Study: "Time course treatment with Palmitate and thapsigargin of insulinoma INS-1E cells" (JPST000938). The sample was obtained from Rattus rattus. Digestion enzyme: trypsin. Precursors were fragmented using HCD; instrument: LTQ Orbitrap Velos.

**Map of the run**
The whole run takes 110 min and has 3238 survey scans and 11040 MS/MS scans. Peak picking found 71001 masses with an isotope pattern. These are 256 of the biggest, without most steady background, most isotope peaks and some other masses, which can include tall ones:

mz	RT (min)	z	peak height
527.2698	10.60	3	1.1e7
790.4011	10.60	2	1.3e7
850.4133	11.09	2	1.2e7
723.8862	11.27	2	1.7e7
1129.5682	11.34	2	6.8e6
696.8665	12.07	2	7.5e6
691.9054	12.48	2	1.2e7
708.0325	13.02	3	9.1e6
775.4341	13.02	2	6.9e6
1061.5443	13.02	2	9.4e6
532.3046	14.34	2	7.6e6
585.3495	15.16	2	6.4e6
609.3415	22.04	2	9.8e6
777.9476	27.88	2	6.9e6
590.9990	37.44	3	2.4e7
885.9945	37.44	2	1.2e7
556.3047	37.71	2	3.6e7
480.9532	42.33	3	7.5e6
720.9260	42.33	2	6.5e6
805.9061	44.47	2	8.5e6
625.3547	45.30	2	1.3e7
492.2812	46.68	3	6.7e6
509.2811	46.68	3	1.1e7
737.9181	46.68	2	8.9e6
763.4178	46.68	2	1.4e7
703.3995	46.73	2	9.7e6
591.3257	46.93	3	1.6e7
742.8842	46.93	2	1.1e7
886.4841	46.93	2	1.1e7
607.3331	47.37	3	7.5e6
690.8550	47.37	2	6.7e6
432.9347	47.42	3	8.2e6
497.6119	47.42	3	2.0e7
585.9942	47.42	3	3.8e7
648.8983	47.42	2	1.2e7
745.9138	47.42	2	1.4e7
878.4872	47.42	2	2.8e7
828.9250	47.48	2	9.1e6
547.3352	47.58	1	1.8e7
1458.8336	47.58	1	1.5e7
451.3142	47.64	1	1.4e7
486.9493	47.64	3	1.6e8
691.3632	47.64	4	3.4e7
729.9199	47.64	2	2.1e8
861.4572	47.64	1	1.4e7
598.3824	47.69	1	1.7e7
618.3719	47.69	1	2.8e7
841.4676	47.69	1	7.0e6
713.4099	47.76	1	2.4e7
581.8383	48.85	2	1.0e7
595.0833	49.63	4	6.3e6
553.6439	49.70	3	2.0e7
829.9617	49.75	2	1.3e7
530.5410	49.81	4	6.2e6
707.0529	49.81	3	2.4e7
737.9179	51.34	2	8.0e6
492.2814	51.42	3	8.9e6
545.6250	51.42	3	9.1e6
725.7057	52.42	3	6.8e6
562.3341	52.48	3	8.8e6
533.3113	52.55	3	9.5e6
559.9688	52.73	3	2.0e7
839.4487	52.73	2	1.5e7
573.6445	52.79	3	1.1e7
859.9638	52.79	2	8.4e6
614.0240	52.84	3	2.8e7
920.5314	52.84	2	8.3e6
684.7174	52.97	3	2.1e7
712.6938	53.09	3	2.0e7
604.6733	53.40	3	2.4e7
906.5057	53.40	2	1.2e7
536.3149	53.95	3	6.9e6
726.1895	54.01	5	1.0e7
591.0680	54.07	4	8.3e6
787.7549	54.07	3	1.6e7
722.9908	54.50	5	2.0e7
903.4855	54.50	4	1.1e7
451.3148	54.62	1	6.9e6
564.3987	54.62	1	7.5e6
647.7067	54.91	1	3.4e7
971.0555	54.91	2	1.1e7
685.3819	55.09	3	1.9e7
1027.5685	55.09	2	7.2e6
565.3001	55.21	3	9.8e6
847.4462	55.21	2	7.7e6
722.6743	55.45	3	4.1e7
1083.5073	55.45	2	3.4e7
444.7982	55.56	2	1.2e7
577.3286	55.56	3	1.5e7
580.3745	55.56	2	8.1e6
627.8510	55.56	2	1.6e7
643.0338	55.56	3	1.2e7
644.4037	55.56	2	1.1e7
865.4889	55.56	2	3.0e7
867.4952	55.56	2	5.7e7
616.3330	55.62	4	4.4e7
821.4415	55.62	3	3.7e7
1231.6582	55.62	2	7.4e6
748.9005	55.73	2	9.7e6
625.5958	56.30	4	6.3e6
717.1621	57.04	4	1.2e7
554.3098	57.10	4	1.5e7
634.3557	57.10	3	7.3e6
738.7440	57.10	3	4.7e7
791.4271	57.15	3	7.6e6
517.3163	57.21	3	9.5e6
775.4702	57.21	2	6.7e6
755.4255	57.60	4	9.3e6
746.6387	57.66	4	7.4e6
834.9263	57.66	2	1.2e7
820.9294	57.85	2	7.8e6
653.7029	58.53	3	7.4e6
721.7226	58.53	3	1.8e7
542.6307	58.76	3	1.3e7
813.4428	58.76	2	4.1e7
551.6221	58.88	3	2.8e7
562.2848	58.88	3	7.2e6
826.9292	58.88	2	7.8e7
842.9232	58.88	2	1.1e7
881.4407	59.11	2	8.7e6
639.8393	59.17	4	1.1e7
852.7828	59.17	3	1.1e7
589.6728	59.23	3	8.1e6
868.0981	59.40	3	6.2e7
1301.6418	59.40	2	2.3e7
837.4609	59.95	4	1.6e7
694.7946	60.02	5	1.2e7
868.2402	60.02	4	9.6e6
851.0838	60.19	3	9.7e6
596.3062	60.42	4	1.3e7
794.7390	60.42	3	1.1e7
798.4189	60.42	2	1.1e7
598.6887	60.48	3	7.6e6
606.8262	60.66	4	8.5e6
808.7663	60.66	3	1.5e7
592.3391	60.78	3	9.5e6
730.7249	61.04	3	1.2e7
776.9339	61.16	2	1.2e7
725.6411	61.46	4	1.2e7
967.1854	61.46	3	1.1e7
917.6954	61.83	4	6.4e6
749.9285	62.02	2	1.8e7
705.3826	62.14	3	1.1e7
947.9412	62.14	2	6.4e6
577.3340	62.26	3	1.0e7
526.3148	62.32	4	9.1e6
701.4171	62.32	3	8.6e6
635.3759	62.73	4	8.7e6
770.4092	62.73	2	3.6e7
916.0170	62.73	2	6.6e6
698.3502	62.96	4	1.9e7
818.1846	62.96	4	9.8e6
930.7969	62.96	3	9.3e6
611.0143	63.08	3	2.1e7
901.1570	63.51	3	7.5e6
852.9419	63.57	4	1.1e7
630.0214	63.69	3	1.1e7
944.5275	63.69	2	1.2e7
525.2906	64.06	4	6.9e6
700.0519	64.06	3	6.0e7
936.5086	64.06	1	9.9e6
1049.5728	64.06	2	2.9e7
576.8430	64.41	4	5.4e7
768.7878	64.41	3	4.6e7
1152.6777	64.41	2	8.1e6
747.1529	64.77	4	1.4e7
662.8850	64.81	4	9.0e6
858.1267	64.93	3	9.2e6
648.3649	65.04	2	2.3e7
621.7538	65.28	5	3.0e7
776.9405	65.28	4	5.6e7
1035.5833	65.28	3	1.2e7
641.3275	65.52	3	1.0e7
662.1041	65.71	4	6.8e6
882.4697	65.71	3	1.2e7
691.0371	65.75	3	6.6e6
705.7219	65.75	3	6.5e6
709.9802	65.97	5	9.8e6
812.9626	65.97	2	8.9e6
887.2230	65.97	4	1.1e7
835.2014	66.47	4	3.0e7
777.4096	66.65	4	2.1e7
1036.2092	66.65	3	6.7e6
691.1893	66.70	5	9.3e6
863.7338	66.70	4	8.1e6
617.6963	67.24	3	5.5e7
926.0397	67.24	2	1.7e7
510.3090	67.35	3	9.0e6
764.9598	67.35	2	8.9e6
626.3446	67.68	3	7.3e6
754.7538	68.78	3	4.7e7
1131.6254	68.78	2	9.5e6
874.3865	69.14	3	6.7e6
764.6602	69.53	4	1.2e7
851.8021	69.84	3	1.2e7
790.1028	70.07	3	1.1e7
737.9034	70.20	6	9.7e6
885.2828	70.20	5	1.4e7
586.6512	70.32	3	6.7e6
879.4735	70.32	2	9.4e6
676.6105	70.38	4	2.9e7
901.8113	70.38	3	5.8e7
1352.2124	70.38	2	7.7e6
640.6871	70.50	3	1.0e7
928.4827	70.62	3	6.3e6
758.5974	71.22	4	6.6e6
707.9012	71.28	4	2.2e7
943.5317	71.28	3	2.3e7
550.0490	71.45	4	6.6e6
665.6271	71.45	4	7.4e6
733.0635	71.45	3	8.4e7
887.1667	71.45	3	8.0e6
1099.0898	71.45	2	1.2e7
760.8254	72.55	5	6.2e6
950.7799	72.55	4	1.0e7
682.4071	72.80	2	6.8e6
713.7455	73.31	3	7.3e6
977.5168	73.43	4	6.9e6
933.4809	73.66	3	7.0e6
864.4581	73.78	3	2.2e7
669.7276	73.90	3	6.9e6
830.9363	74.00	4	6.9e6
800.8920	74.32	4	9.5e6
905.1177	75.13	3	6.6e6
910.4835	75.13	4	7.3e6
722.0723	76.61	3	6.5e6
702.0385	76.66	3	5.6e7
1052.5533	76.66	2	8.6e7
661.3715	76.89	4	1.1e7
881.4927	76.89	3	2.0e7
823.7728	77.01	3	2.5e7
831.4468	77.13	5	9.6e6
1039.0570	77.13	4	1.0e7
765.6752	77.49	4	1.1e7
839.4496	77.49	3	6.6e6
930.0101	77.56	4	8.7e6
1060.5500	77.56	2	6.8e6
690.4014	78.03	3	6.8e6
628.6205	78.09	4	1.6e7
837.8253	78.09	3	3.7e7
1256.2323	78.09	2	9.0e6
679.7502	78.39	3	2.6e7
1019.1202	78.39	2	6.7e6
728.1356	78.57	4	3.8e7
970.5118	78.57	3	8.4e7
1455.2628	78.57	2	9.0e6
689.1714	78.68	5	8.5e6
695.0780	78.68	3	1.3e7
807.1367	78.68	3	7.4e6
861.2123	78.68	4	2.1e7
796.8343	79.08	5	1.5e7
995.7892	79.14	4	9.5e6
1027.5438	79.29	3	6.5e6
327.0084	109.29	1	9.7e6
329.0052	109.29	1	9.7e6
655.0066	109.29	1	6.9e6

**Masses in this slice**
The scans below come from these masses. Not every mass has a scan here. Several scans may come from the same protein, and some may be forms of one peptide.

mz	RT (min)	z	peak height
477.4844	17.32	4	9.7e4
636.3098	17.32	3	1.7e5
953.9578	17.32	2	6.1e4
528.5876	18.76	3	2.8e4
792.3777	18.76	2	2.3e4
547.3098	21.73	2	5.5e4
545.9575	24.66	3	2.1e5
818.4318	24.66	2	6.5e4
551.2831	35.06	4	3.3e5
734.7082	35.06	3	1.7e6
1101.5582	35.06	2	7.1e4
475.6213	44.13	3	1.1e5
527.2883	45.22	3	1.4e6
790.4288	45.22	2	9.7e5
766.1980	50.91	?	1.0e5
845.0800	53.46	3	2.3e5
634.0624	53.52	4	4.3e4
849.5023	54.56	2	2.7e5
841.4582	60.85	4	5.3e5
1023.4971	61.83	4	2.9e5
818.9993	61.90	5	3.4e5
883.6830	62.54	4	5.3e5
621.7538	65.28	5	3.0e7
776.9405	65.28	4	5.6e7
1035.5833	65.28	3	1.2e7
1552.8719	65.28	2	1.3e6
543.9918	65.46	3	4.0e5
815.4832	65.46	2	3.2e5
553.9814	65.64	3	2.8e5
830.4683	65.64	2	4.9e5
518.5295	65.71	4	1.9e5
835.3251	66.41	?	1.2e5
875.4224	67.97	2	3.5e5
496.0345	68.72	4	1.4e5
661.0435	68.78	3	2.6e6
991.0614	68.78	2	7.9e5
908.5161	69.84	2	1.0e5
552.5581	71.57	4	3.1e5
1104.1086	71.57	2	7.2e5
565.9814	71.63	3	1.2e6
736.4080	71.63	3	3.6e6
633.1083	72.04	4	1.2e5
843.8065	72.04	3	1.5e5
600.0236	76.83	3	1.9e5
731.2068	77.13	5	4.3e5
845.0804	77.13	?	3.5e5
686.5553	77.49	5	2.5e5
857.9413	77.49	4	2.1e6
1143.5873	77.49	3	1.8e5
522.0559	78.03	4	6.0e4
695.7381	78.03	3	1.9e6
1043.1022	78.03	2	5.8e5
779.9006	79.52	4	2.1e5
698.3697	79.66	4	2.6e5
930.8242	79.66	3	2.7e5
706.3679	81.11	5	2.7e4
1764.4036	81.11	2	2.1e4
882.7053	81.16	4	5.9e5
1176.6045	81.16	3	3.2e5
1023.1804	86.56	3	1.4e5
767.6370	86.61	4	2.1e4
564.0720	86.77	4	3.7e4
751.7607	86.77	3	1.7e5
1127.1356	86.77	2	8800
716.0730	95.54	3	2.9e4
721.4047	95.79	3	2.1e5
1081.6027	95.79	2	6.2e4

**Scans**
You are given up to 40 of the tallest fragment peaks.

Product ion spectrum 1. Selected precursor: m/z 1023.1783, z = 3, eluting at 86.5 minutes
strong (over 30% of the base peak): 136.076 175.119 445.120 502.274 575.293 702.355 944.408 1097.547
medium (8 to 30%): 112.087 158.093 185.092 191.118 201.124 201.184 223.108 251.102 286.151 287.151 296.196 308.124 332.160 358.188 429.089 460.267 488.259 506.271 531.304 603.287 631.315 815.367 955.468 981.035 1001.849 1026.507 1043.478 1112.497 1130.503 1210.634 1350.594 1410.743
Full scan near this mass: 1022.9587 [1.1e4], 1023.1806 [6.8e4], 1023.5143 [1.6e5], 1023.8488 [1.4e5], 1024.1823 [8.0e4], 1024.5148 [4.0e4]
Peptide: (ac)-AAFRDM(ox)EEVSYGLLSLLAANRAEAQQR
Certainty: fairly confident
Assigned peaks: 175.12 y1 | 502.27 y4 | 631.32 y5 | 702.36 y6 | 981.04 y18 2+ | 185.09 b2 | 332.16 b3 | 488.26 b4 | 603.29 b5 | 158.09 y1-NH3 | 286.15 y2-NH3 | 955.47 y8-NH3 | 1026.51 y9-NH3 | 1097.55 y10-NH3 | 1210.63 y11-NH3 | 1410.74 y13-NH3 | 815.37 b7-CH4SO | 944.41 b8-CH4SO | 1043.48 b9-CH4SO | 1130.50 b10-CH4SO | 1350.59 b12-CH4SO | 460.27 a4 | 575.29 a5 | 1001.85 precursor-CH4SO 3+ | 201.12 internal LS | 223.11 internal SY-CO | 251.10 internal SY | 308.12 internal SYG | 112.09 imm. R-NH3 | 136.08 imm. Y

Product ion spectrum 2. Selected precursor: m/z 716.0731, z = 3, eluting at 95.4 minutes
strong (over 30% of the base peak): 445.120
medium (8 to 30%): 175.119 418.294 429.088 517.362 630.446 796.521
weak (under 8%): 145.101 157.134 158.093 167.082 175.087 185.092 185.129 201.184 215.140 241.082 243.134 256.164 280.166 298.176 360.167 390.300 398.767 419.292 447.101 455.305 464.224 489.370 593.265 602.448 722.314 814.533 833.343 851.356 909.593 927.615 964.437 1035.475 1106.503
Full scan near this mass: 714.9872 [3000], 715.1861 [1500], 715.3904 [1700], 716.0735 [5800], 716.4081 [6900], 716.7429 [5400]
Peptide: (itraq8)-LVLPSLLAALEEESW(ox)R
Certainty: leaning
Assigned peaks: 175.12 y1 | 464.22 y3 | 593.27 y4 | 722.31 y5 | 851.36 y6 | 964.44 y7 | 1035.48 y8 | 1106.50 y9 | 418.29 b1 | 517.36 b2 | 630.45 b3 | 814.53 b5 | 927.62 b6 | 158.09 y1-NH3 | 360.17 y2-NH3 | 833.34 y6-H2O | 796.52 b5-H2O | 909.59 b6-H2O | 390.30 a1 | 489.37 a2 | 602.45 a3 | 157.13 internal LA-CO | 167.08 internal PS-H2O | 185.09 internal PS | 185.13 internal LA | 215.14 internal LE-CO | 243.13 internal LE | 256.16 internal LAA | 280.17 internal LPS-H2O | 298.18 internal LPS | 419.29 b1 isotope

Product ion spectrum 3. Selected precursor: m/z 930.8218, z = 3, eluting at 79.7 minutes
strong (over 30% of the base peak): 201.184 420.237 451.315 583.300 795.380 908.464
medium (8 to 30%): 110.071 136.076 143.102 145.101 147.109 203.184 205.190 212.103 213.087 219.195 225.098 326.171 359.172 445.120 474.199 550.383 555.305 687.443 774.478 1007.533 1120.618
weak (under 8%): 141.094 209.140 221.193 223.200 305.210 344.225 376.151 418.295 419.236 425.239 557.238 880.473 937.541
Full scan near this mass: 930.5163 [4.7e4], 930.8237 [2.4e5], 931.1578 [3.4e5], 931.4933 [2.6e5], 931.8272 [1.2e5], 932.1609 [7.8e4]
Peptide: (itraq8)-DYPDLVLPNFDM(ox)LYSHVK(itraq8)
Certainty: confident
Assigned peaks: 451.32 y1 | 550.38 y2 | 687.44 y3 | 344.23 y3 2+ | 774.48 y4 | 937.54 y5 | 420.24 b1 | 583.30 b2 | 795.38 b4 | 908.46 b5 | 1007.53 b6 | 1120.62 b7 | 555.31 a2 | 880.47 a5 | 212.10 internal PN | 213.09 internal PD | 225.10 internal SH | 326.17 internal PDL | 359.17 internal PNF | 376.15 internal YPD | 425.24 internal PDLV | 474.20 internal PNFD | 110.07 imm. H | 136.08 imm. Y | 305.21 intact tag

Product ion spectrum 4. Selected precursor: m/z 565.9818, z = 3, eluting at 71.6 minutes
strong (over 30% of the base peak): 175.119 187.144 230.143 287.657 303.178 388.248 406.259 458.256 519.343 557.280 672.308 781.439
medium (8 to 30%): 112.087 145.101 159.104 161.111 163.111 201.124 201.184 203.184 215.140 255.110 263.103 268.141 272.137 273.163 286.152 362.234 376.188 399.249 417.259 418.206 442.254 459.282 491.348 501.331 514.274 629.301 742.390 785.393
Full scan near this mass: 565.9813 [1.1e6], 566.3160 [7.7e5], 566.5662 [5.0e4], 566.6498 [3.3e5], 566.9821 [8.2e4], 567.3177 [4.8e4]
Peptide: (itraq8)-TLFDILDDRQR
Certainty: confident
Assigned peaks: 175.12 y1 | 303.18 y2 | 459.28 y3 | 230.14 y3 2+ | 287.66 y4 2+ | 458.26 y7 2+ | 406.26 b1 | 519.34 b2 | 781.44 b4 | 286.15 y2-NH3 | 442.25 y3-NH3 | 557.28 y4-NH3 | 672.31 y5-NH3 | 785.39 y6-NH3 | 501.33 b2-H2O | 491.35 a2 | 263.10 internal FD | 272.14 internal DR | 376.19 internal LFD | 112.09 imm. R-NH3

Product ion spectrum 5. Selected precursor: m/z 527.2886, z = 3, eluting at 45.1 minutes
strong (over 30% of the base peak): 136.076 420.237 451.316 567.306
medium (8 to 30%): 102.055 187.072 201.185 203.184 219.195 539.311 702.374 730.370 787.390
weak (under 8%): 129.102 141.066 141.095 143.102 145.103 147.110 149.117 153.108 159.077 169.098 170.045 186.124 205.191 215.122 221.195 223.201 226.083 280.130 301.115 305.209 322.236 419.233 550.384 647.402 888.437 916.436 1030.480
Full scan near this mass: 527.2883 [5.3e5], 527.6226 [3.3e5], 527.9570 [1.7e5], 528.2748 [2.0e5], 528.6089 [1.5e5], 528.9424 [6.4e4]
Peptide: (itraq8)-DFYGENVK(itraq8)
Certainty: confident
Assigned peaks: 451.32 y1 | 550.38 y2 | 420.24 b1 | 567.31 b2 | 730.37 b3 | 787.39 b4 | 916.44 b5 | 1030.48 b6 | 647.40 y3-NH3 | 539.31 a2 | 702.37 a3 | 888.44 a5 | 159.08 internal GE-CO | 187.07 internal GE | 301.12 internal GEN | 102.06 imm. E | 136.08 imm. Y | 305.21 intact tag

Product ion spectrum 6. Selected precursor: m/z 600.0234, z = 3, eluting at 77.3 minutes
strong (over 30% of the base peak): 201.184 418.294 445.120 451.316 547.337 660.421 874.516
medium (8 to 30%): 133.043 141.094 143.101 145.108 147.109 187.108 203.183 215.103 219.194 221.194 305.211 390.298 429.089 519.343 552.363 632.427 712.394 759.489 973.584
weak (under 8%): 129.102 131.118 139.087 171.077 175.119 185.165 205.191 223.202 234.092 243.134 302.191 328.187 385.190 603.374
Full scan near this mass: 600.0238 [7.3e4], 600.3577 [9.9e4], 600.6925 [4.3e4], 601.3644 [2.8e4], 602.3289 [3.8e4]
Peptide: (itraq8)-IELVDVLC(cam)TK(itraq8)
Certainty: confident
Assigned peaks: 451.32 y1 | 552.36 y2 | 712.39 y3 | 418.29 b1 | 547.34 b2 | 660.42 b3 | 759.49 b4 | 874.52 b5 | 973.58 b6 | 390.30 a1 | 519.34 a2 | 632.43 a3 | 187.11 internal VD-CO | 215.10 internal VD | 243.13 internal EL | 328.19 internal LVD | 133.04 imm. C(cam) | 305.21 intact tag

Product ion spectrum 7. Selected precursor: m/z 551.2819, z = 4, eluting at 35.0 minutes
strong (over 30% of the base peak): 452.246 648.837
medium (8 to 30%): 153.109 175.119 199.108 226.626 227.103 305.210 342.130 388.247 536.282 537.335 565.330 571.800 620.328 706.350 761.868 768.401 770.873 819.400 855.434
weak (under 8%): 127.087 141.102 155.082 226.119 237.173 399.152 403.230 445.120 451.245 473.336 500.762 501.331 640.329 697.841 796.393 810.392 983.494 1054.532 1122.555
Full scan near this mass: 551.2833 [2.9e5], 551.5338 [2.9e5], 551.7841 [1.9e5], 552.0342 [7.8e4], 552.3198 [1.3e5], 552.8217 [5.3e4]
Peptide: (itraq8)-M(ox)IPEDGPAAQSPERVER
Certainty: confident
Assigned peaks: 175.12 y1 | 403.23 y3 | 500.76 y8 2+ | 536.28 y9 2+ | 571.80 y10 2+ | 620.33 y11 2+ | 648.84 y12 2+ | 706.35 y13 2+ | 770.87 y14 2+ | 819.40 y15 2+ | 452.25 b1 | 565.33 b2 | 768.40 y6-NH3 | 855.43 y7-NH3 | 983.49 y8-NH3 | 1054.53 y9-NH3 | 640.33 y12-NH3 2+ | 697.84 y13-NH3 2+ | 761.87 y14-H2O 2+ | 810.39 y15-H2O 2+ | 501.33 b2-CH4SO | 537.34 a2 | 127.09 internal GP-CO | 155.08 internal GP | 199.11 internal PE-CO | 226.12 internal GPA | 227.10 internal PE | 342.13 internal PED | 399.15 internal PEDG | 305.21 intact tag

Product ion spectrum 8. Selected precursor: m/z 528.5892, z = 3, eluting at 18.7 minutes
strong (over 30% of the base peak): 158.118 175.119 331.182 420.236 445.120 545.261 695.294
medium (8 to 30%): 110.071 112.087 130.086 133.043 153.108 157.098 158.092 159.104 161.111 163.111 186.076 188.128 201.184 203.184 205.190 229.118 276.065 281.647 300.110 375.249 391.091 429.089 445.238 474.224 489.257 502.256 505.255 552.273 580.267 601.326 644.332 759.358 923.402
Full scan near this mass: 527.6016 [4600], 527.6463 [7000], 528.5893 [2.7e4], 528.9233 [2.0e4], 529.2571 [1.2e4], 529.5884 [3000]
Peptide: (itraq8)-DC(cam)DLDVAC(cam)RR
Certainty: confident
Assigned peaks: 175.12 y1 | 281.65 y4 2+ | 331.18 y5 2+ | 445.24 y7 2+ | 420.24 b1 | 580.27 b2 | 695.29 b3 | 923.40 b5 | 158.09 y1-NH3 | 474.22 y3-NH3 | 545.26 y4-NH3 | 644.33 y5-NH3 | 759.36 y6-NH3 | 552.27 a2 | 229.12 internal DL | 276.07 internal C(cam)D | 112.09 imm. R-NH3 | 133.04 imm. C(cam)

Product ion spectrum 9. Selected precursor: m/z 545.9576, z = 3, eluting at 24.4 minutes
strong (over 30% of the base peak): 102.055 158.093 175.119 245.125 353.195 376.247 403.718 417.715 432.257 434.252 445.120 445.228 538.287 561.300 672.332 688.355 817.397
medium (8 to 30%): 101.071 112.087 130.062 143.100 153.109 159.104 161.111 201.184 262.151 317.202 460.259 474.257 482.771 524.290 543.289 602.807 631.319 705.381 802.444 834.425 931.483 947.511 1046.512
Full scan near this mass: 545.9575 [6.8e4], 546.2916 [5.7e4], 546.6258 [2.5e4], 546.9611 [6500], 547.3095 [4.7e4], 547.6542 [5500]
Peptide: (itraq8)-ERDELQEGLSR
Certainty: confident
Assigned peaks: 175.12 y1 | 262.15 y2 | 432.26 y4 | 561.30 y5 | 802.44 y7 | 931.48 y8 | 1046.51 y9 | 434.25 b1 | 705.38 b3 | 353.20 b3 2+ | 834.43 b4 | 417.72 b4 2+ | 947.51 b5 | 474.26 b5 2+ | 538.29 b6 2+ | 602.81 b7 2+ | 631.32 b8 2+ | 158.09 y1-NH3 | 245.13 y2-NH3 | 543.29 y5-H2O | 672.33 y6-NH3 | 688.36 b3-NH3 | 817.40 b4-NH3 | 101.07 imm. Q | 102.06 imm. E | 112.09 imm. R-NH3

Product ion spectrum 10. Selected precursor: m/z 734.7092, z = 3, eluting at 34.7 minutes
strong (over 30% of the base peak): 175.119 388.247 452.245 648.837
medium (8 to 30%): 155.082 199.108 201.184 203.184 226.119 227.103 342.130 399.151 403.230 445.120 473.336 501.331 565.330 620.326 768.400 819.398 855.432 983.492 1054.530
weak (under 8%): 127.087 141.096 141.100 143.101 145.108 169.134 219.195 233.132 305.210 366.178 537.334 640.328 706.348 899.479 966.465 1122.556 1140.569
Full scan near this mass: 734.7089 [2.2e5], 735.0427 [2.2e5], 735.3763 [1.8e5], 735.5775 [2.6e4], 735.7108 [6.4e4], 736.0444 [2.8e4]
Same neutral mass as scan 7, in a different charge state and at about the same time. Shared peaks include scan 7's b1, b2, y1, y3, y11 2+, y12 2+, y13 2+ and y15 2+.
Peptide: (itraq8)-M(ox)IPEDGPAAQSPERVER
Certainty: fairly confident
Assigned peaks: 175.12 y1 | 403.23 y3 | 620.33 y11 2+ | 648.84 y12 2+ | 706.35 y13 2+ | 819.40 y15 2+ | 452.25 b1 | 565.33 b2 | 768.40 y6-NH3 | 855.43 y7-NH3 | 983.49 y8-NH3 | 1054.53 y9-NH3 | 640.33 y12-NH3 2+ | 501.33 b2-CH4SO | 899.48 b6-CH4SO | 537.33 a2 | 127.09 internal GP-CO | 155.08 internal GP | 199.11 internal PE-CO | 226.12 internal GPA | 227.10 internal PE | 342.13 internal PED | 399.15 internal PEDG | 305.21 intact tag

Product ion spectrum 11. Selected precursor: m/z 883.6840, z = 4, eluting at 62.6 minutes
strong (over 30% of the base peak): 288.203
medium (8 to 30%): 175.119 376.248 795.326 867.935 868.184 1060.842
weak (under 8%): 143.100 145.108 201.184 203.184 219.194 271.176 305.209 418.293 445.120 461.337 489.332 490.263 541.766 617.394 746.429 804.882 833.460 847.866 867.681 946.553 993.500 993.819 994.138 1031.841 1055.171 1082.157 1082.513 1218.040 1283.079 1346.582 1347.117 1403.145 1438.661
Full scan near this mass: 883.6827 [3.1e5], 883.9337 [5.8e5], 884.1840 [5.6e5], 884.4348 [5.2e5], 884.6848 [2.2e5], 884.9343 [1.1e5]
Peptide: (itraq8)-AIQESLLTNM(ox)EGRC(cam)PGGLSDSSRFDSDLR
Certainty: fairly confident
Assigned peaks: 175.12 y1 | 288.20 y2 | 490.26 y4 | 1082.51 y9 | 541.77 y9 2+ | 804.88 y15 2+ | 376.25 b1 | 489.33 b2 | 617.39 b3 | 746.43 b4 | 833.46 b5 | 946.55 b6 | 1082.16 b27 3+ | 271.18 y2-NH3 | 461.34 a2 | 867.68 precursor-CH4SO 4+ | 305.21 intact tag | 867.94 precursor-CH4SO 4+ isotope | 868.18 precursor-CH4SO 4+ 2nd isotope

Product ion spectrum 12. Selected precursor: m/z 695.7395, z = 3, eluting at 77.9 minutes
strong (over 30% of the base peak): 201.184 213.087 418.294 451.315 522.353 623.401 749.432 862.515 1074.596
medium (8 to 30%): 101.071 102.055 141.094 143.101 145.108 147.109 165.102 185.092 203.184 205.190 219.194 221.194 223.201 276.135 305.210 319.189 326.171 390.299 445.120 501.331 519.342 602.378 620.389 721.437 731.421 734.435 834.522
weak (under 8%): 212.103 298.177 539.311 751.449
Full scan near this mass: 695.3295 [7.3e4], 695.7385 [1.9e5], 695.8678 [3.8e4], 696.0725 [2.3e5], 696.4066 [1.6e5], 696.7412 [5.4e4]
Peptide: (itraq8)-LTTELPDLFQTAK(itraq8)
Certainty: confident
Assigned peaks: 451.32 y1 | 522.35 y2 | 623.40 y3 | 418.29 b1 | 519.34 b2 | 620.39 b3 | 749.43 b4 | 862.52 b5 | 1074.60 b7 | 734.44 y4-NH3 | 501.33 b2-H2O | 602.38 b3-H2O | 731.42 b4-H2O | 390.30 a1 | 721.44 a4 | 834.52 a5 | 185.09 internal PD-CO | 213.09 internal PD | 276.14 internal FQ | 326.17 internal LPD | 101.07 imm. Q | 102.06 imm. E | 305.21 intact tag

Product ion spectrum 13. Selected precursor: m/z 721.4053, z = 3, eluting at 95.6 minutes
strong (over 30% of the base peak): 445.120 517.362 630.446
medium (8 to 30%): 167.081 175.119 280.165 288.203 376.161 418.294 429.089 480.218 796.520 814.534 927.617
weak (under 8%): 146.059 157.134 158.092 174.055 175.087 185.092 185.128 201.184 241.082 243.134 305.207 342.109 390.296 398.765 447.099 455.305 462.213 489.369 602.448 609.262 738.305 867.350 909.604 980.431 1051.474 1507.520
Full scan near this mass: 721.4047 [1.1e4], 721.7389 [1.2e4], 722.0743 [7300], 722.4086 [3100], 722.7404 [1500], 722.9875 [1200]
Peptide: (itraq8)-LVLPSLLAALEEESW(diox)R
Certainty: fairly confident
Assigned peaks: 175.12 y1 | 480.22 y3 | 609.26 y4 | 738.31 y5 | 867.35 y6 | 980.43 y7 | 1051.47 y8 | 418.29 b1 | 517.36 b2 | 630.45 b3 | 814.53 b5 | 927.62 b6 | 158.09 y1-NH3 | 376.16 y2-NH3 | 462.21 y3-H2O | 796.52 b5-H2O | 909.60 b6-H2O | 390.30 a1 | 489.37 a2 | 602.45 a3 | 157.13 internal LA-CO | 167.08 internal PS-H2O | 185.09 internal PS | 185.13 internal LA | 243.13 internal LE | 305.21 intact tag

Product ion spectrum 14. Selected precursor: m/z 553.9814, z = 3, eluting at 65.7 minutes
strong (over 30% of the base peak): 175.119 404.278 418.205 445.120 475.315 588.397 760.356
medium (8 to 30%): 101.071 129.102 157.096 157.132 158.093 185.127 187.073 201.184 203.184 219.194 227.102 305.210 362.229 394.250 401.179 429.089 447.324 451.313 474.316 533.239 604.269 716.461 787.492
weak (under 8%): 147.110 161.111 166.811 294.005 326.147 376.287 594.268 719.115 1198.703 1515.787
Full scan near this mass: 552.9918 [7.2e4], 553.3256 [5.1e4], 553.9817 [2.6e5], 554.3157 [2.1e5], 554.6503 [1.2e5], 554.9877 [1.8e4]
Peptide: (itraq8)-VALQALGVADGGER
Certainty: confident
Assigned peaks: 175.12 y1 | 418.21 y4 | 533.24 y5 | 604.27 y6 | 760.36 y8 | 404.28 b1 | 475.32 b2 | 588.40 b3 | 716.46 b4 | 787.49 b5 | 158.09 y1-NH3 | 401.18 y4-NH3 | 376.29 a1 | 447.32 a2 | 129.10 internal GV-CO | 157.10 internal GV | 157.13 internal AL-CO | 185.13 internal AL | 187.07 internal AD | 101.07 imm. Q | 305.21 intact tag

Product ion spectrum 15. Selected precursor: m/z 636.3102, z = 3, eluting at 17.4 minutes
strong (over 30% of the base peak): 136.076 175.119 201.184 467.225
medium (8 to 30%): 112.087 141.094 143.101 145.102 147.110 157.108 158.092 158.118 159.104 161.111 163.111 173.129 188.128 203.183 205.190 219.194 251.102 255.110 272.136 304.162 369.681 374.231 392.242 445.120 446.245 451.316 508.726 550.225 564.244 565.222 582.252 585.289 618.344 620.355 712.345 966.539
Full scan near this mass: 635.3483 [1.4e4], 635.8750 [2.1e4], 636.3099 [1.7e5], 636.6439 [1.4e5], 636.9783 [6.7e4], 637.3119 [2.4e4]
Peptide: (itraq8)-SIDRDYDRDYER
Certainty: confident
Assigned peaks: 175.12 y1 | 304.16 y2 | 467.23 y3 | 582.25 y4 | 369.68 y5 2+ | 508.73 y7 2+ | 392.24 b1 | 620.36 b3 | 446.25 b5 2+ | 585.29 b7 2+ | 157.11 y1-H2O | 158.09 y1-NH3 | 564.24 y4-H2O | 565.22 y4-NH3 | 712.35 b9-NH3 2+ | 272.14 internal DR | 550.23 internal DRDY | 112.09 imm. R-NH3 | 136.08 imm. Y

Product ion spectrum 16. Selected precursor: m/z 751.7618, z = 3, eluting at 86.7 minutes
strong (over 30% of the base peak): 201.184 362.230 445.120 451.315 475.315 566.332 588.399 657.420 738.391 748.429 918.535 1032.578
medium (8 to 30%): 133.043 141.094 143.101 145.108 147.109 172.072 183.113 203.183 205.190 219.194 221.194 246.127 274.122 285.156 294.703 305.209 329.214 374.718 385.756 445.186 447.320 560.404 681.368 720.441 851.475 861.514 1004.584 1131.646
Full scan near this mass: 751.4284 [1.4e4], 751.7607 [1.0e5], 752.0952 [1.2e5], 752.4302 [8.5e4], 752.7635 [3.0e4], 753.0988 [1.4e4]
Peptide: (itraq8)-GLLC(cam)LGNVISALGDDK(itraq8)
Certainty: confident
Assigned peaks: 451.32 y1 | 681.37 y3 | 738.39 y4 | 851.48 y5 | 362.23 b1 | 475.32 b2 | 588.40 b3 | 748.43 b4 | 861.51 b5 | 918.54 b6 | 1032.58 b7 | 1131.65 b8 | 447.32 a2 | 560.40 a3 | 720.44 a4 | 1004.58 a7 | 172.07 internal GN | 246.13 internal LC(cam)-CO | 274.12 internal LC(cam) | 285.16 internal LGN | 445.19 internal C(cam)LGN | 133.04 imm. C(cam) | 305.21 intact tag

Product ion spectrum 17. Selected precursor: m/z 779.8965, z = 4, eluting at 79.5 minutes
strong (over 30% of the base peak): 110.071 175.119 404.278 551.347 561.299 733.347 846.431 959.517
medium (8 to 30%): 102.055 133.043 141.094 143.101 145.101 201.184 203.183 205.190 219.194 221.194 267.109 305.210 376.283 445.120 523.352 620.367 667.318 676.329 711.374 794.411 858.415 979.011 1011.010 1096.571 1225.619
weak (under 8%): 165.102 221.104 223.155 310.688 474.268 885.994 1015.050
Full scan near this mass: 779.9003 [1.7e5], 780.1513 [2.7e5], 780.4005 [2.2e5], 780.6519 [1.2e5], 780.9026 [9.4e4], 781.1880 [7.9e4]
Peptide: (itraq8)-VFC(cam)M(ox)TEEELK(itraq8)EHLLGDSAIDR
Certainty: confident
Assigned peaks: 175.12 y1 | 474.27 y4 | 561.30 y5 | 676.33 y6 | 733.35 y7 | 846.43 y8 | 959.52 y9 | 1096.57 y10 | 1225.62 y11 | 885.99 y13 2+ | 1015.05 y15 2+ | 404.28 b1 | 551.35 b2 | 711.37 b3 | 858.42 b4 | 1011.01 b11 2+ | 794.41 b4-CH4SO | 376.28 a1 | 523.35 a2 | 267.11 internal EH | 102.06 imm. E | 110.07 imm. H | 133.04 imm. C(cam) | 305.21 intact tag

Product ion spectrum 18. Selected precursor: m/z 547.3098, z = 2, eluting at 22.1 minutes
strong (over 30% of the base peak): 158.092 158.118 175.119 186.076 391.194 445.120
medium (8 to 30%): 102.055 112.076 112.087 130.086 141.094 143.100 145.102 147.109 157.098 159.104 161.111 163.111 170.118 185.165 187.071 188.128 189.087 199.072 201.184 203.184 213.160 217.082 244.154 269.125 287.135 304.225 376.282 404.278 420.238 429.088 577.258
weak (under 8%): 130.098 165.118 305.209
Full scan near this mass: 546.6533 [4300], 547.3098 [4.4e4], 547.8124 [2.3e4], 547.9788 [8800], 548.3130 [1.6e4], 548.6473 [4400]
Peptide: (itraq8)-VLADSER
Certainty: fairly confident
Alternative assignments: (itraq8)-VLESGER - doubtful
Different peptides fit this precursor.
Assigned peaks under the best match: 175.12 y1 | 391.19 y3 | 577.26 y5 | 404.28 b1 | 158.09 y1-NH3 | 287.14 y2-NH3 | 376.28 a1 | 102.06 imm. E | 112.09 imm. R-NH3 | 305.21 intact tag

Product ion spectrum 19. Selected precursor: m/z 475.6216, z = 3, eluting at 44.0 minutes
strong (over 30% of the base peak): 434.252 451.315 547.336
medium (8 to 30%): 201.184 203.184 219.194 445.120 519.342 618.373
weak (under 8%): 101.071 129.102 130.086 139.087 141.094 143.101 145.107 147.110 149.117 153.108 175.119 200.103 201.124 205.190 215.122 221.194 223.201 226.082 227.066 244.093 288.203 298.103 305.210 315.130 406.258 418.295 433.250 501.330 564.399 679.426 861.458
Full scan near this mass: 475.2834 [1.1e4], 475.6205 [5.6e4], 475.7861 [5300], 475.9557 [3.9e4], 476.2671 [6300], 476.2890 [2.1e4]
Peptide: unknown

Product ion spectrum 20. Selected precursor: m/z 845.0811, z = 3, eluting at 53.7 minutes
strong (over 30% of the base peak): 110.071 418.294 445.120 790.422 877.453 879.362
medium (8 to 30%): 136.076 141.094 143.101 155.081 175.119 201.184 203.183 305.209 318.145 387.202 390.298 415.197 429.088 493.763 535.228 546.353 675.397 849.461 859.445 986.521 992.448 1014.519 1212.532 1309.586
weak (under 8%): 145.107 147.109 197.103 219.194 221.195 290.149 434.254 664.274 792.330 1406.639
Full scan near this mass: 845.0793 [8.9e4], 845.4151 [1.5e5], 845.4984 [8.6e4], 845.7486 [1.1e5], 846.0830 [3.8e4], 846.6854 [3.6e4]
Peptide: (itraq8)-LQEDSHIPPGYISQEAC(cam)ER
Certainty: confident
Assigned peaks: 175.12 y1 | 535.23 y4 | 664.27 y5 | 792.33 y6 | 879.36 y7 | 992.45 y8 | 1212.53 y10 | 1309.59 y11 | 1406.64 y12 | 418.29 b1 | 546.35 b2 | 675.40 b3 | 790.42 b4 | 877.45 b5 | 1014.52 b6 | 859.45 b5-H2O | 390.30 a1 | 849.46 a5 | 986.52 a6 | 155.08 internal PG | 318.15 internal PGY | 415.20 internal PPGY | 110.07 imm. H | 136.08 imm. Y | 305.21 intact tag

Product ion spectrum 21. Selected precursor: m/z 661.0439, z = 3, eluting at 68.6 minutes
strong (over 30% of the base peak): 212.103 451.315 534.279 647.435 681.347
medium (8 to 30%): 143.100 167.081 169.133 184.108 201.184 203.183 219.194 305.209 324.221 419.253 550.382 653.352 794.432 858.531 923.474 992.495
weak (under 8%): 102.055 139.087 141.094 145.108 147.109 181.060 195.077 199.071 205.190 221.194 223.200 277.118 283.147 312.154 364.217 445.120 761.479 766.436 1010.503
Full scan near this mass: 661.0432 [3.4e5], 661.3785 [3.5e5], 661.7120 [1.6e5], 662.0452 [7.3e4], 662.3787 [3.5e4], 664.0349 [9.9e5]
Peptide: (itraq8)-NDFIESLPNPVK(itraq8)
Certainty: confident
Assigned peaks: 451.32 y1 | 550.38 y2 | 647.44 y3 | 324.22 y3 2+ | 761.48 y4 | 858.53 y5 | 419.25 b1 | 534.28 b2 | 681.35 b3 | 794.43 b4 | 923.47 b5 | 1010.50 b6 | 992.50 b6-H2O | 653.35 a3 | 766.44 a4 | 184.11 internal PN-CO | 212.10 internal PN | 102.06 imm. E | 305.21 intact tag

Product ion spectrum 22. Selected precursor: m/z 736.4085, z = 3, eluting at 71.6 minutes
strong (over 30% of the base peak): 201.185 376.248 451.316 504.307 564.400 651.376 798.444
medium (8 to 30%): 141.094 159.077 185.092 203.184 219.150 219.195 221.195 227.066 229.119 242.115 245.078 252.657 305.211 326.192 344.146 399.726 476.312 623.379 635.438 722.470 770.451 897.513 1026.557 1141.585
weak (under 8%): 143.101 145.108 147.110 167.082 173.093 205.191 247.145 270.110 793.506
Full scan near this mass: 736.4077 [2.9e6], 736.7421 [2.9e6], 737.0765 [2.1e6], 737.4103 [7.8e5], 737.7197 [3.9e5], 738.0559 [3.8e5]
Peptide: (itraq8)-AQFFVEDATTASALK(itraq8)
Certainty: confident
Assigned peaks: 451.32 y1 | 564.40 y2 | 635.44 y3 | 722.47 y4 | 793.51 y5 | 376.25 b1 | 504.31 b2 | 651.38 b3 | 798.44 b4 | 897.51 b5 | 1026.56 b6 | 1141.59 b7 | 476.31 a2 | 623.38 a3 | 770.45 a4 | 159.08 internal AS | 173.09 internal AT | 219.15 internal FV-CO | 227.07 internal ED-H2O | 229.12 internal VE | 245.08 internal ED | 247.15 internal FV | 344.15 internal VED | 305.21 intact tag

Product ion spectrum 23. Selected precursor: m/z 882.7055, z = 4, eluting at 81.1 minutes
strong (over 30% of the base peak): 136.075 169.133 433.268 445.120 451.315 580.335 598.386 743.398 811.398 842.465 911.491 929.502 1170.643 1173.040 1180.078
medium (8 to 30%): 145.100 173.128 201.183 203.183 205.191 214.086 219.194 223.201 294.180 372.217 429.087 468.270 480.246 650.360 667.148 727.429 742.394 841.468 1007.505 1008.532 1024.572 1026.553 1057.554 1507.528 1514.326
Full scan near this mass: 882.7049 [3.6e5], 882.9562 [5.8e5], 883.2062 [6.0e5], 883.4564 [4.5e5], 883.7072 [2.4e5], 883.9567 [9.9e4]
Peptide: (itraq8)-QFYVSIQPPVGELM(ox)APVFM(ox)SENEFK(itraq8)
Certainty: fairly confident
Assigned peaks: 451.32 y1 | 598.39 y2 | 727.43 y3 | 841.47 y4 | 1057.55 y6 | 433.27 b1 | 580.34 b2 | 743.40 b3 | 842.47 b4 | 929.50 b5 | 1170.64 b7 | 911.49 b5-H2O | 1024.57 b6-H2O | 294.18 internal PPV | 480.25 internal PPVGE | 136.08 imm. Y

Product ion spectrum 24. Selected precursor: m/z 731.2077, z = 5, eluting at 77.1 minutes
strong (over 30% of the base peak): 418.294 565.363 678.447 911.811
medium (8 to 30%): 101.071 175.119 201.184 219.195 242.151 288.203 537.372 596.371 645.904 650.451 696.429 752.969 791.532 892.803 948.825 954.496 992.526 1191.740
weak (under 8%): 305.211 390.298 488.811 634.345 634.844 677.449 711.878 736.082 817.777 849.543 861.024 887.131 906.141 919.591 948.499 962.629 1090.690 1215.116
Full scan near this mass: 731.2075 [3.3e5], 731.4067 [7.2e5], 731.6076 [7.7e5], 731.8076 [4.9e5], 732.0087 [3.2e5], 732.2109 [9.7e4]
Peptide: (itraq8)-LFILQGPEEDREAESELTVTQLK(itraq8)ELR
Certainty: confident
Assigned peaks: 175.12 y1 | 288.20 y2 | 849.54 y4 | 962.63 y5 | 1090.69 y6 | 1191.74 y7 | 596.37 y7 2+ | 645.90 y8 2+ | 696.43 y9 2+ | 752.97 y10 2+ | 736.08 y16 3+ | 892.80 y20 3+ | 911.81 y21 3+ | 954.50 y22 3+ | 418.29 b1 | 565.36 b2 | 678.45 b3 | 791.53 b4 | 919.59 b5 | 390.30 a1 | 537.37 a2 | 650.45 a3 | 242.15 internal LQ | 101.07 imm. Q | 305.21 intact tag

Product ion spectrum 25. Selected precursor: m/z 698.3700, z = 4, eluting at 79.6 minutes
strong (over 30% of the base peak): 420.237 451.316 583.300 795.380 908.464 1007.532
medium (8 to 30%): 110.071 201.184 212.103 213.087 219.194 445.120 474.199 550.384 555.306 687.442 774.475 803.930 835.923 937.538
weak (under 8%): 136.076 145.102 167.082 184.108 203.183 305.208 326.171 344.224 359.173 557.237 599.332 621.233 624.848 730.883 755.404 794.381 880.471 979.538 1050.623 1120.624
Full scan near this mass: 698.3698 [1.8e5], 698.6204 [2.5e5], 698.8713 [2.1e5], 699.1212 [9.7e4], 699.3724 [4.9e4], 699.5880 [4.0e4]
The same neutral mass as scan 3, at another charge and at about the same time. The peaks in common include scan 3's b6, b7, y1, y2, y3, y3 2+, y4 and y5.
Peptide: (itraq8)-DYPDLVLPNFDM(ox)LYSHVK(itraq8)
Certainty: confident
Assigned peaks: 451.32 y1 | 550.38 y2 | 687.44 y3 | 344.22 y3 2+ | 774.48 y4 | 937.54 y5 | 1050.62 y6 | 599.33 y7 2+ | 835.92 y11 2+ | 420.24 b1 | 583.30 b2 | 795.38 b4 | 908.46 b5 | 1007.53 b6 | 1120.62 b7 | 803.93 y11-CH4SO 2+ | 555.31 a2 | 880.47 a5 | 979.54 a6 | 184.11 internal PN-CO | 212.10 internal PN | 213.09 internal PD | 326.17 internal PDL | 359.17 internal PNF | 474.20 internal PNFD | 621.23 internal PNFDM(ox) | 110.07 imm. H | 136.08 imm. Y | 305.21 intact tag

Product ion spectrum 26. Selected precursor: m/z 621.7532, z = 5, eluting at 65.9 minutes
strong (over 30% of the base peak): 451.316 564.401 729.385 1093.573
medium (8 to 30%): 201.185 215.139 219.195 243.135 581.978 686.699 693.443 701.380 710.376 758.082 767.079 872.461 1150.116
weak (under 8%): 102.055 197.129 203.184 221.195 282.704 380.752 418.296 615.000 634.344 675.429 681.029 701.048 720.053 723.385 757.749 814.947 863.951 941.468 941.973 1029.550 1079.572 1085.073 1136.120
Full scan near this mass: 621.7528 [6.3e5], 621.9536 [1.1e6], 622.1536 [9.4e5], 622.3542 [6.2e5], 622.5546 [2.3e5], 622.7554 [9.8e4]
Peptide: (itraq8)-IVSRPEELREDDVGTGAGLLEIK(itraq8)
Certainty: confident
Assigned peaks: 451.32 y1 | 564.40 y2 | 282.70 y2 2+ | 693.44 y3 | 418.30 b1 | 380.75 b4 2+ | 814.95 b11 2+ | 872.46 b12 2+ | 581.98 b12 3+ | 615.00 b13 3+ | 1029.55 b16 2+ | 686.70 b16 3+ | 710.38 b17 3+ | 1093.57 b18 2+ | 729.39 b18 3+ | 1150.12 b19 2+ | 767.08 b19 3+ | 675.43 y3-H2O | 863.95 b12-NH3 2+ | 215.14 internal EL-CO | 243.14 internal EL | 102.06 imm. E

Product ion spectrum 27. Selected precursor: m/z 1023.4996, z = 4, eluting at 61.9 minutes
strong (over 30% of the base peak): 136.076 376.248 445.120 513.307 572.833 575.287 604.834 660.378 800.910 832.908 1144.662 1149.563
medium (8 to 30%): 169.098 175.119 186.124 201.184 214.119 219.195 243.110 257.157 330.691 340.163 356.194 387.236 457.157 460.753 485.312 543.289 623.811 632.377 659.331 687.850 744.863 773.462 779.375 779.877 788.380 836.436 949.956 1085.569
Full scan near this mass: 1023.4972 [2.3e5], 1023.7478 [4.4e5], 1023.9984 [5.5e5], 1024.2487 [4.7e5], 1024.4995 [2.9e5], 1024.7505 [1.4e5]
Peptide: (itraq8)-AHFIM(ox)NDPAGNSYLQNVYAPEDDPEM(ox)K(itraq8)VER
Certainty: confident
Assigned peaks: 175.12 y1 | 604.83 y7 2+ | 832.91 y11 2+ | 949.96 y13 2+ | 376.25 b1 | 513.31 b2 | 257.16 b2 2+ | 660.38 b3 | 330.69 b3 2+ | 773.46 b4 | 387.24 b4 2+ | 460.75 b5 2+ | 1149.56 b7 | 575.29 b7 2+ | 623.81 b8 2+ | 659.33 b9 2+ | 687.85 b10 2+ | 744.86 b11 2+ | 788.38 b12 2+ | 1144.66 y7-CH4SO | 572.83 y7-CH4SO 2+ | 800.91 y11-CH4SO 2+ | 1085.57 b7-CH4SO | 779.38 b12-H2O 2+ | 779.88 b12-NH3 2+ | 485.31 a2 | 632.38 a3 | 169.10 internal PA | 186.12 internal NV-CO | 214.12 internal NV | 243.11 internal QN | 340.16 internal PAGN | 356.19 internal LQN | 457.16 internal PEDD | 136.08 imm. Y

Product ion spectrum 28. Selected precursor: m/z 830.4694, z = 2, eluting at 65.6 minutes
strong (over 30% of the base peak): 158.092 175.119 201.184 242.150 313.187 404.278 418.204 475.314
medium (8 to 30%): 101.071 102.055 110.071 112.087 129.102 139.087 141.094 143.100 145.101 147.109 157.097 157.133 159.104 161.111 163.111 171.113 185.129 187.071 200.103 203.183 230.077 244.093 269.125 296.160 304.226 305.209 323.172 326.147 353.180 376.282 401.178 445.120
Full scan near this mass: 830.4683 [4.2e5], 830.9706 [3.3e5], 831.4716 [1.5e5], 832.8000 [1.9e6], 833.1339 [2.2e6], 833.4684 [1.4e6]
Same neutral mass as scan 14, in a different charge state and at about the same time. Shared peaks include scan 14's b1, b2, y1 and y4.
Peptide: (itraq8)-VALQALGVADGGER
Certainty: fairly confident
Assigned peaks: 175.12 y1 | 418.20 y4 | 404.28 b1 | 475.31 b2 | 158.09 y1-NH3 | 401.18 y4-NH3 | 376.28 a1 | 230.08 internal DGG | 242.15 internal ALG | 244.09 internal ADG | 313.19 internal ALQ | 101.07 imm. Q | 102.06 imm. E | 112.09 imm. R-NH3 | 305.21 intact tag

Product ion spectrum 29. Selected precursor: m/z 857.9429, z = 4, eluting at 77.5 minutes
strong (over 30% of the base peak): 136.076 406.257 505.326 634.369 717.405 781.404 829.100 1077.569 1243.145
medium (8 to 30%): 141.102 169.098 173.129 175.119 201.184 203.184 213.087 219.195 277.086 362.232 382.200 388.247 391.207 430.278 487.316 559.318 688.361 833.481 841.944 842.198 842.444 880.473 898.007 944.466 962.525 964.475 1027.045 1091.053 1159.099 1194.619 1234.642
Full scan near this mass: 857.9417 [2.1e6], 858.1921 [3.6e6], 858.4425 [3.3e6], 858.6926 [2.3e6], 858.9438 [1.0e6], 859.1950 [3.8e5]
Peptide: (itraq8)-TVEM(ox)YPAYTEEELK(itraq8)RFEEELAAR
Certainty: confident
Assigned peaks: 175.12 y1 | 430.28 y4 | 559.32 y5 | 688.36 y6 | 964.48 y8 | 833.48 y11 2+ | 898.01 y12 2+ | 962.53 y13 2+ | 1027.05 y14 2+ | 1077.57 y15 2+ | 1159.10 y16 2+ | 1194.62 y17 2+ | 1243.15 y18 2+ | 829.10 y18 3+ | 406.26 b1 | 505.33 b2 | 634.37 b3 | 781.40 b4 | 944.47 b5 | 1234.64 y18-NH3 2+ | 487.32 b2-H2O | 717.41 b4-CH4SO | 880.47 b5-CH4SO | 841.94 precursor-CH4SO 4+ | 141.10 internal PA-CO | 169.10 internal PA | 277.09 internal EM(ox) | 136.08 imm. Y | 842.20 precursor-CH4SO 4+ isotope | 842.44 precursor-CH4SO 4+ 2nd isotope

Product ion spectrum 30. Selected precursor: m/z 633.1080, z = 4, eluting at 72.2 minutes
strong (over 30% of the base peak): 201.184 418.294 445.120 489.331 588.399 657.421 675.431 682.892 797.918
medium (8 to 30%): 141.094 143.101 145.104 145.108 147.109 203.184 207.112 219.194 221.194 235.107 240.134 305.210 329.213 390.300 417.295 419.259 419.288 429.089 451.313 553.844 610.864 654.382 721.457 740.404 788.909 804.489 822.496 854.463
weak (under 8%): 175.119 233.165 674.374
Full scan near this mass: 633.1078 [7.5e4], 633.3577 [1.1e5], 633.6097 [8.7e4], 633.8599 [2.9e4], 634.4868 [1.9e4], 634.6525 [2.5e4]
Peptide: (itraq8)-IAVSFLDDGSNSADLIRK(itraq8)
Certainty: confident
Assigned peaks: 451.31 y1 | 417.30 y4 2+ | 553.84 y7 2+ | 610.86 y8 2+ | 654.38 y9 2+ | 682.89 y10 2+ | 740.40 y11 2+ | 797.92 y12 2+ | 854.46 y13 2+ | 418.29 b1 | 489.33 b2 | 588.40 b3 | 675.43 b4 | 822.50 b5 | 674.37 y10-NH3 2+ | 788.91 y12-H2O 2+ | 657.42 b4-H2O | 804.49 b5-H2O | 390.30 a1 | 207.11 internal SF-CO | 235.11 internal SF | 305.21 intact tag

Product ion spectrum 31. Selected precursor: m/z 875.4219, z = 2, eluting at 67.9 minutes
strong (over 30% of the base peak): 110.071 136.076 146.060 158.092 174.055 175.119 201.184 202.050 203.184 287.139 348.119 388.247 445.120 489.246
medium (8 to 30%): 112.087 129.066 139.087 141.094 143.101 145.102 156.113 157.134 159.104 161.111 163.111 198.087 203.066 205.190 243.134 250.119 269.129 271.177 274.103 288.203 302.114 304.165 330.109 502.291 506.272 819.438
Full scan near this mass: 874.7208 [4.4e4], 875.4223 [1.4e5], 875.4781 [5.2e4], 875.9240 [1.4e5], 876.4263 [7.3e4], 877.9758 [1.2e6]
Peptide: (itraq8)-M(ox)NYSDAIEW(diox)LR
Certainty: tentative
Assigned peaks: 175.12 y1 | 288.20 y2 | 506.27 y3 | 819.44 y6 | 158.09 y1-NH3 | 271.18 y2-NH3 | 489.25 y3-NH3 | 502.29 b2-CH4SO | 274.10 internal SDA | 112.09 imm. R-NH3 | 136.08 imm. Y

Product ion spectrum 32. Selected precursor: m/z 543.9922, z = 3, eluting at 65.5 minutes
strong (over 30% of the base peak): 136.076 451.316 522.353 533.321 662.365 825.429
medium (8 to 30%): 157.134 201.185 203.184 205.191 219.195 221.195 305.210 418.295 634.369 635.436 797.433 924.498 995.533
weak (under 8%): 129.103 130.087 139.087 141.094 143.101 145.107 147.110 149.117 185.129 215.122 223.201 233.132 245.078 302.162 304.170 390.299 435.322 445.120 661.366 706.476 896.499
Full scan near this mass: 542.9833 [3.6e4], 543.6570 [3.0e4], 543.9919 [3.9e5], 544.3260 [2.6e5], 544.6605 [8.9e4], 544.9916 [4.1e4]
Peptide: (itraq8)-LDEYVAIAK(itraq8)
Certainty: confident
Assigned peaks: 451.32 y1 | 522.35 y2 | 635.44 y3 | 706.48 y4 | 418.30 b1 | 533.32 b2 | 662.37 b3 | 825.43 b4 | 924.50 b5 | 995.53 b6 | 390.30 a1 | 634.37 a3 | 797.43 a4 | 896.50 a5 | 157.13 internal AI-CO | 185.13 internal AI | 245.08 internal DE | 136.08 imm. Y | 305.21 intact tag

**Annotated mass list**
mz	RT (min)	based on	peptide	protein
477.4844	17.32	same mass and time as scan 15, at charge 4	(itraq8)-SIDRDYDRDYER	Tjp2
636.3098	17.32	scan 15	(itraq8)-SIDRDYDRDYER	Tjp2
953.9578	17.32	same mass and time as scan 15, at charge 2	(itraq8)-SIDRDYDRDYER	Tjp2
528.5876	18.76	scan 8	(itraq8)-DC(cam)DLDVAC(cam)RR	Aldh3a2 (or a close relative)
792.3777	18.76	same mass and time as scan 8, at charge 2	(itraq8)-DC(cam)DLDVAC(cam)RR	Aldh3a2 (or a close relative)
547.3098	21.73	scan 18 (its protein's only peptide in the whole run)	(itraq8)-VLADSER	Dcaf15 (rests on one peptide)
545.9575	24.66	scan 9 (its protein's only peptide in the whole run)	(itraq8)-ERDELQEGLSR	Rabep2 (rests on one peptide)
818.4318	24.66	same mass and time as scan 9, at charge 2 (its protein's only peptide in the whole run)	(itraq8)-ERDELQEGLSR	Rabep2 (rests on one peptide)
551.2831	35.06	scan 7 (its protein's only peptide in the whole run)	(itraq8)-M(ox)IPEDGPAAQSPERVER	Ogdhl (rests on one peptide)
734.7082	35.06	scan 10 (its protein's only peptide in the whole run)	(itraq8)-M(ox)IPEDGPAAQSPERVER	Ogdhl (rests on one peptide)
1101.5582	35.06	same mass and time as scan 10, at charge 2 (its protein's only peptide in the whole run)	(itraq8)-M(ox)IPEDGPAAQSPERVER	Ogdhl (rests on one peptide)
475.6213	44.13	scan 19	not assigned	-
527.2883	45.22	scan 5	(itraq8)-DFYGENVK(itraq8)	Aldh3a2
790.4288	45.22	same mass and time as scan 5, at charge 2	(itraq8)-DFYGENVK(itraq8)	Aldh3a2
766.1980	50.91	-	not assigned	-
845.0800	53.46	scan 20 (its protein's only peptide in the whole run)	(itraq8)-LQEDSHIPPGYISQEAC(cam)ER	Triobp (rests on one peptide)
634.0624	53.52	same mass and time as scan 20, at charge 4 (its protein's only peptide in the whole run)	(itraq8)-LQEDSHIPPGYISQEAC(cam)ER	Triobp (rests on one peptide)
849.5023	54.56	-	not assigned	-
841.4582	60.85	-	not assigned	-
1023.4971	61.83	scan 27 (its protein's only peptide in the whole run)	(itraq8)-AHFIM(ox)NDPAGNSYLQNVYAPEDDPEM(ox)K(itraq8)VER	Zpr1 (rests on one peptide)
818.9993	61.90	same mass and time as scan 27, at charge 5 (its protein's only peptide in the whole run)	(itraq8)-AHFIM(ox)NDPAGNSYLQNVYAPEDDPEM(ox)K(itraq8)VER	Zpr1 (rests on one peptide)
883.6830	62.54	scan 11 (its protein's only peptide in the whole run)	(itraq8)-AIQESLLTNM(ox)EGRC(cam)PGGLSDSSRFDSDLR	Ankrd13a (rests on one peptide)
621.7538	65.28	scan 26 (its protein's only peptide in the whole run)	(itraq8)-IVSRPEELREDDVGTGAGLLEIK(itraq8)	Cct3 (rests on one peptide)
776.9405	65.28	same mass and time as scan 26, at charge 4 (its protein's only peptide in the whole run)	(itraq8)-IVSRPEELREDDVGTGAGLLEIK(itraq8)	Cct3 (rests on one peptide)
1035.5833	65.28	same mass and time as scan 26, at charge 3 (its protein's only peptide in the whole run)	(itraq8)-IVSRPEELREDDVGTGAGLLEIK(itraq8)	Cct3 (rests on one peptide)
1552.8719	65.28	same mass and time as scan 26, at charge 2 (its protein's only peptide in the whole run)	(itraq8)-IVSRPEELREDDVGTGAGLLEIK(itraq8)	Cct3 (rests on one peptide)
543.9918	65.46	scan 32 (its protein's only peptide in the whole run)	(itraq8)-LDEYVAIAK(itraq8)	Rcor3 (rests on one peptide)
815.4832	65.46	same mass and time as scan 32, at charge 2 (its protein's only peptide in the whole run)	(itraq8)-LDEYVAIAK(itraq8)	Rcor3 (rests on one peptide)
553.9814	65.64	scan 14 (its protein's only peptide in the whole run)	(itraq8)-VALQALGVADGGER	Pik3r2 (rests on one peptide)
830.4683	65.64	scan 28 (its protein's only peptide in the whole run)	(itraq8)-VALQALGVADGGER	Pik3r2 (rests on one peptide)
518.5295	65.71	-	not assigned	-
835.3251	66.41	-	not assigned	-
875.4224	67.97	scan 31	(itraq8)-M(ox)NYSDAIEW(diox)LR (only a guess)	Nars1, if the peptide is right
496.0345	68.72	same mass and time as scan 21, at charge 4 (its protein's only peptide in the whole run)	(itraq8)-NDFIESLPNPVK(itraq8)	Nap1l5 (rests on one peptide)
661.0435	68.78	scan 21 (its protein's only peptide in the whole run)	(itraq8)-NDFIESLPNPVK(itraq8)	Nap1l5 (rests on one peptide)
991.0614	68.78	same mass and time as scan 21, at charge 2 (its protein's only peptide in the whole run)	(itraq8)-NDFIESLPNPVK(itraq8)	Nap1l5 (rests on one peptide)
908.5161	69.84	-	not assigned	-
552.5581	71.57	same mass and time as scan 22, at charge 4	(itraq8)-AQFFVEDATTASALK(itraq8)	a variant or close relative of Nxf1
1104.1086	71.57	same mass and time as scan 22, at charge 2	(itraq8)-AQFFVEDATTASALK(itraq8)	a variant or close relative of Nxf1
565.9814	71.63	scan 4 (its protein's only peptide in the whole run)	(itraq8)-TLFDILDDRQR	Sapcd2 (rests on one peptide)
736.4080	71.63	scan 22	(itraq8)-AQFFVEDATTASALK(itraq8)	a variant or close relative of Nxf1
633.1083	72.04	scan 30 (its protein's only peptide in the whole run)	(itraq8)-IAVSFLDDGSNSADLIRK(itraq8)	Rbm45 (rests on one peptide)
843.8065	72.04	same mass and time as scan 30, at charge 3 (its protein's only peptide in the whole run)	(itraq8)-IAVSFLDDGSNSADLIRK(itraq8)	Rbm45 (rests on one peptide)
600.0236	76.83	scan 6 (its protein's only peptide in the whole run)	(itraq8)-IELVDVLC(cam)TK(itraq8)	Cdhr2 (rests on one peptide)
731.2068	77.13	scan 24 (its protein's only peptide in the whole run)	(itraq8)-LFILQGPEEDREAESELTVTQLK(itraq8)ELR	Slc4a1ap (rests on one peptide)
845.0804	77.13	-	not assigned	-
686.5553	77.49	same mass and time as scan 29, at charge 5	(itraq8)-TVEM(ox)YPAYTEEELK(itraq8)RFEEELAAR	Nucb1
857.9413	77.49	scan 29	(itraq8)-TVEM(ox)YPAYTEEELK(itraq8)RFEEELAAR	Nucb1
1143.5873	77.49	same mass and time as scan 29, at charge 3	(itraq8)-TVEM(ox)YPAYTEEELK(itraq8)RFEEELAAR	Nucb1
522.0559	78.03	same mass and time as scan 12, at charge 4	(itraq8)-LTTELPDLFQTAK(itraq8)	Tjp2
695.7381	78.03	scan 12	(itraq8)-LTTELPDLFQTAK(itraq8)	Tjp2
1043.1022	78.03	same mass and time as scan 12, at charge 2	(itraq8)-LTTELPDLFQTAK(itraq8)	Tjp2
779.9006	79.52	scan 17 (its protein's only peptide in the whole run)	(itraq8)-VFC(cam)M(ox)TEEELK(itraq8)EHLLGDSAIDR	Setd3 (rests on one peptide)
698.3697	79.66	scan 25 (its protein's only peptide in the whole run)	(itraq8)-DYPDLVLPNFDM(ox)LYSHVK(itraq8)	Xpo5 (rests on one peptide)
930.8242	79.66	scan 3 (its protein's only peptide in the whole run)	(itraq8)-DYPDLVLPNFDM(ox)LYSHVK(itraq8)	Xpo5 (rests on one peptide)
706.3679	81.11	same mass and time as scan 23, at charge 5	(itraq8)-QFYVSIQPPVGELM(ox)APVFM(ox)SENEFK(itraq8)	Ap3b2
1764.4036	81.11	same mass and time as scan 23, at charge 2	(itraq8)-QFYVSIQPPVGELM(ox)APVFM(ox)SENEFK(itraq8)	Ap3b2
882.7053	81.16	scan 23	(itraq8)-QFYVSIQPPVGELM(ox)APVFM(ox)SENEFK(itraq8)	Ap3b2
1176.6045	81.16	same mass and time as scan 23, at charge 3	(itraq8)-QFYVSIQPPVGELM(ox)APVFM(ox)SENEFK(itraq8)	Ap3b2
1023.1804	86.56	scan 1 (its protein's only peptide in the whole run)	(ac)-AAFRDM(ox)EEVSYGLLSLLAANRAEAQQR	Spc24 (rests on one peptide)
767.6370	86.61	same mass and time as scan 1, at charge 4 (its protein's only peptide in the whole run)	(ac)-AAFRDM(ox)EEVSYGLLSLLAANRAEAQQR	Spc24 (rests on one peptide)
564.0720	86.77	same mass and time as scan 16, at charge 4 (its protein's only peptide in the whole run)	(itraq8)-GLLC(cam)LGNVISALGDDK(itraq8)	Kif4a (rests on one peptide)
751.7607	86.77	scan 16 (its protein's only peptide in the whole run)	(itraq8)-GLLC(cam)LGNVISALGDDK(itraq8)	Kif4a (rests on one peptide)
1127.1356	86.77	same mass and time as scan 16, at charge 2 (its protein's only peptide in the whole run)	(itraq8)-GLLC(cam)LGNVISALGDDK(itraq8)	Kif4a (rests on one peptide)
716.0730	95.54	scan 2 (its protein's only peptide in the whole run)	(itraq8)-LVLPSLLAALEEESW(ox)R (uncertain)	Gcn1, if the peptide is right (rests on one peptide)
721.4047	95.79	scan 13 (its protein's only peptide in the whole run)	(itraq8)-LVLPSLLAALEEESW(diox)R	Gcn1 (rests on one peptide)
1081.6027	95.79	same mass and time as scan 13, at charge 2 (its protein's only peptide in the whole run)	(itraq8)-LVLPSLLAALEEESW(diox)R	Gcn1 (rests on one peptide)

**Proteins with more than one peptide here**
- Scans 5 and 8: 2 peptides of Aldehyde dehydrogenase family 3 member A2 (Aldh3a2, P30839, Rattus norvegicus). These scans cover residues 219-228 and 267-274 of its 484 residues. 1 of the peptides could also come from a close relative.
- Scans 12 and 15: 2 peptides of Tight junction protein 2 (Tjp2, A0ABK0LFN1, Rattus norvegicus). These scans cover residues 281-292 and 795-807 of its 1234 residues.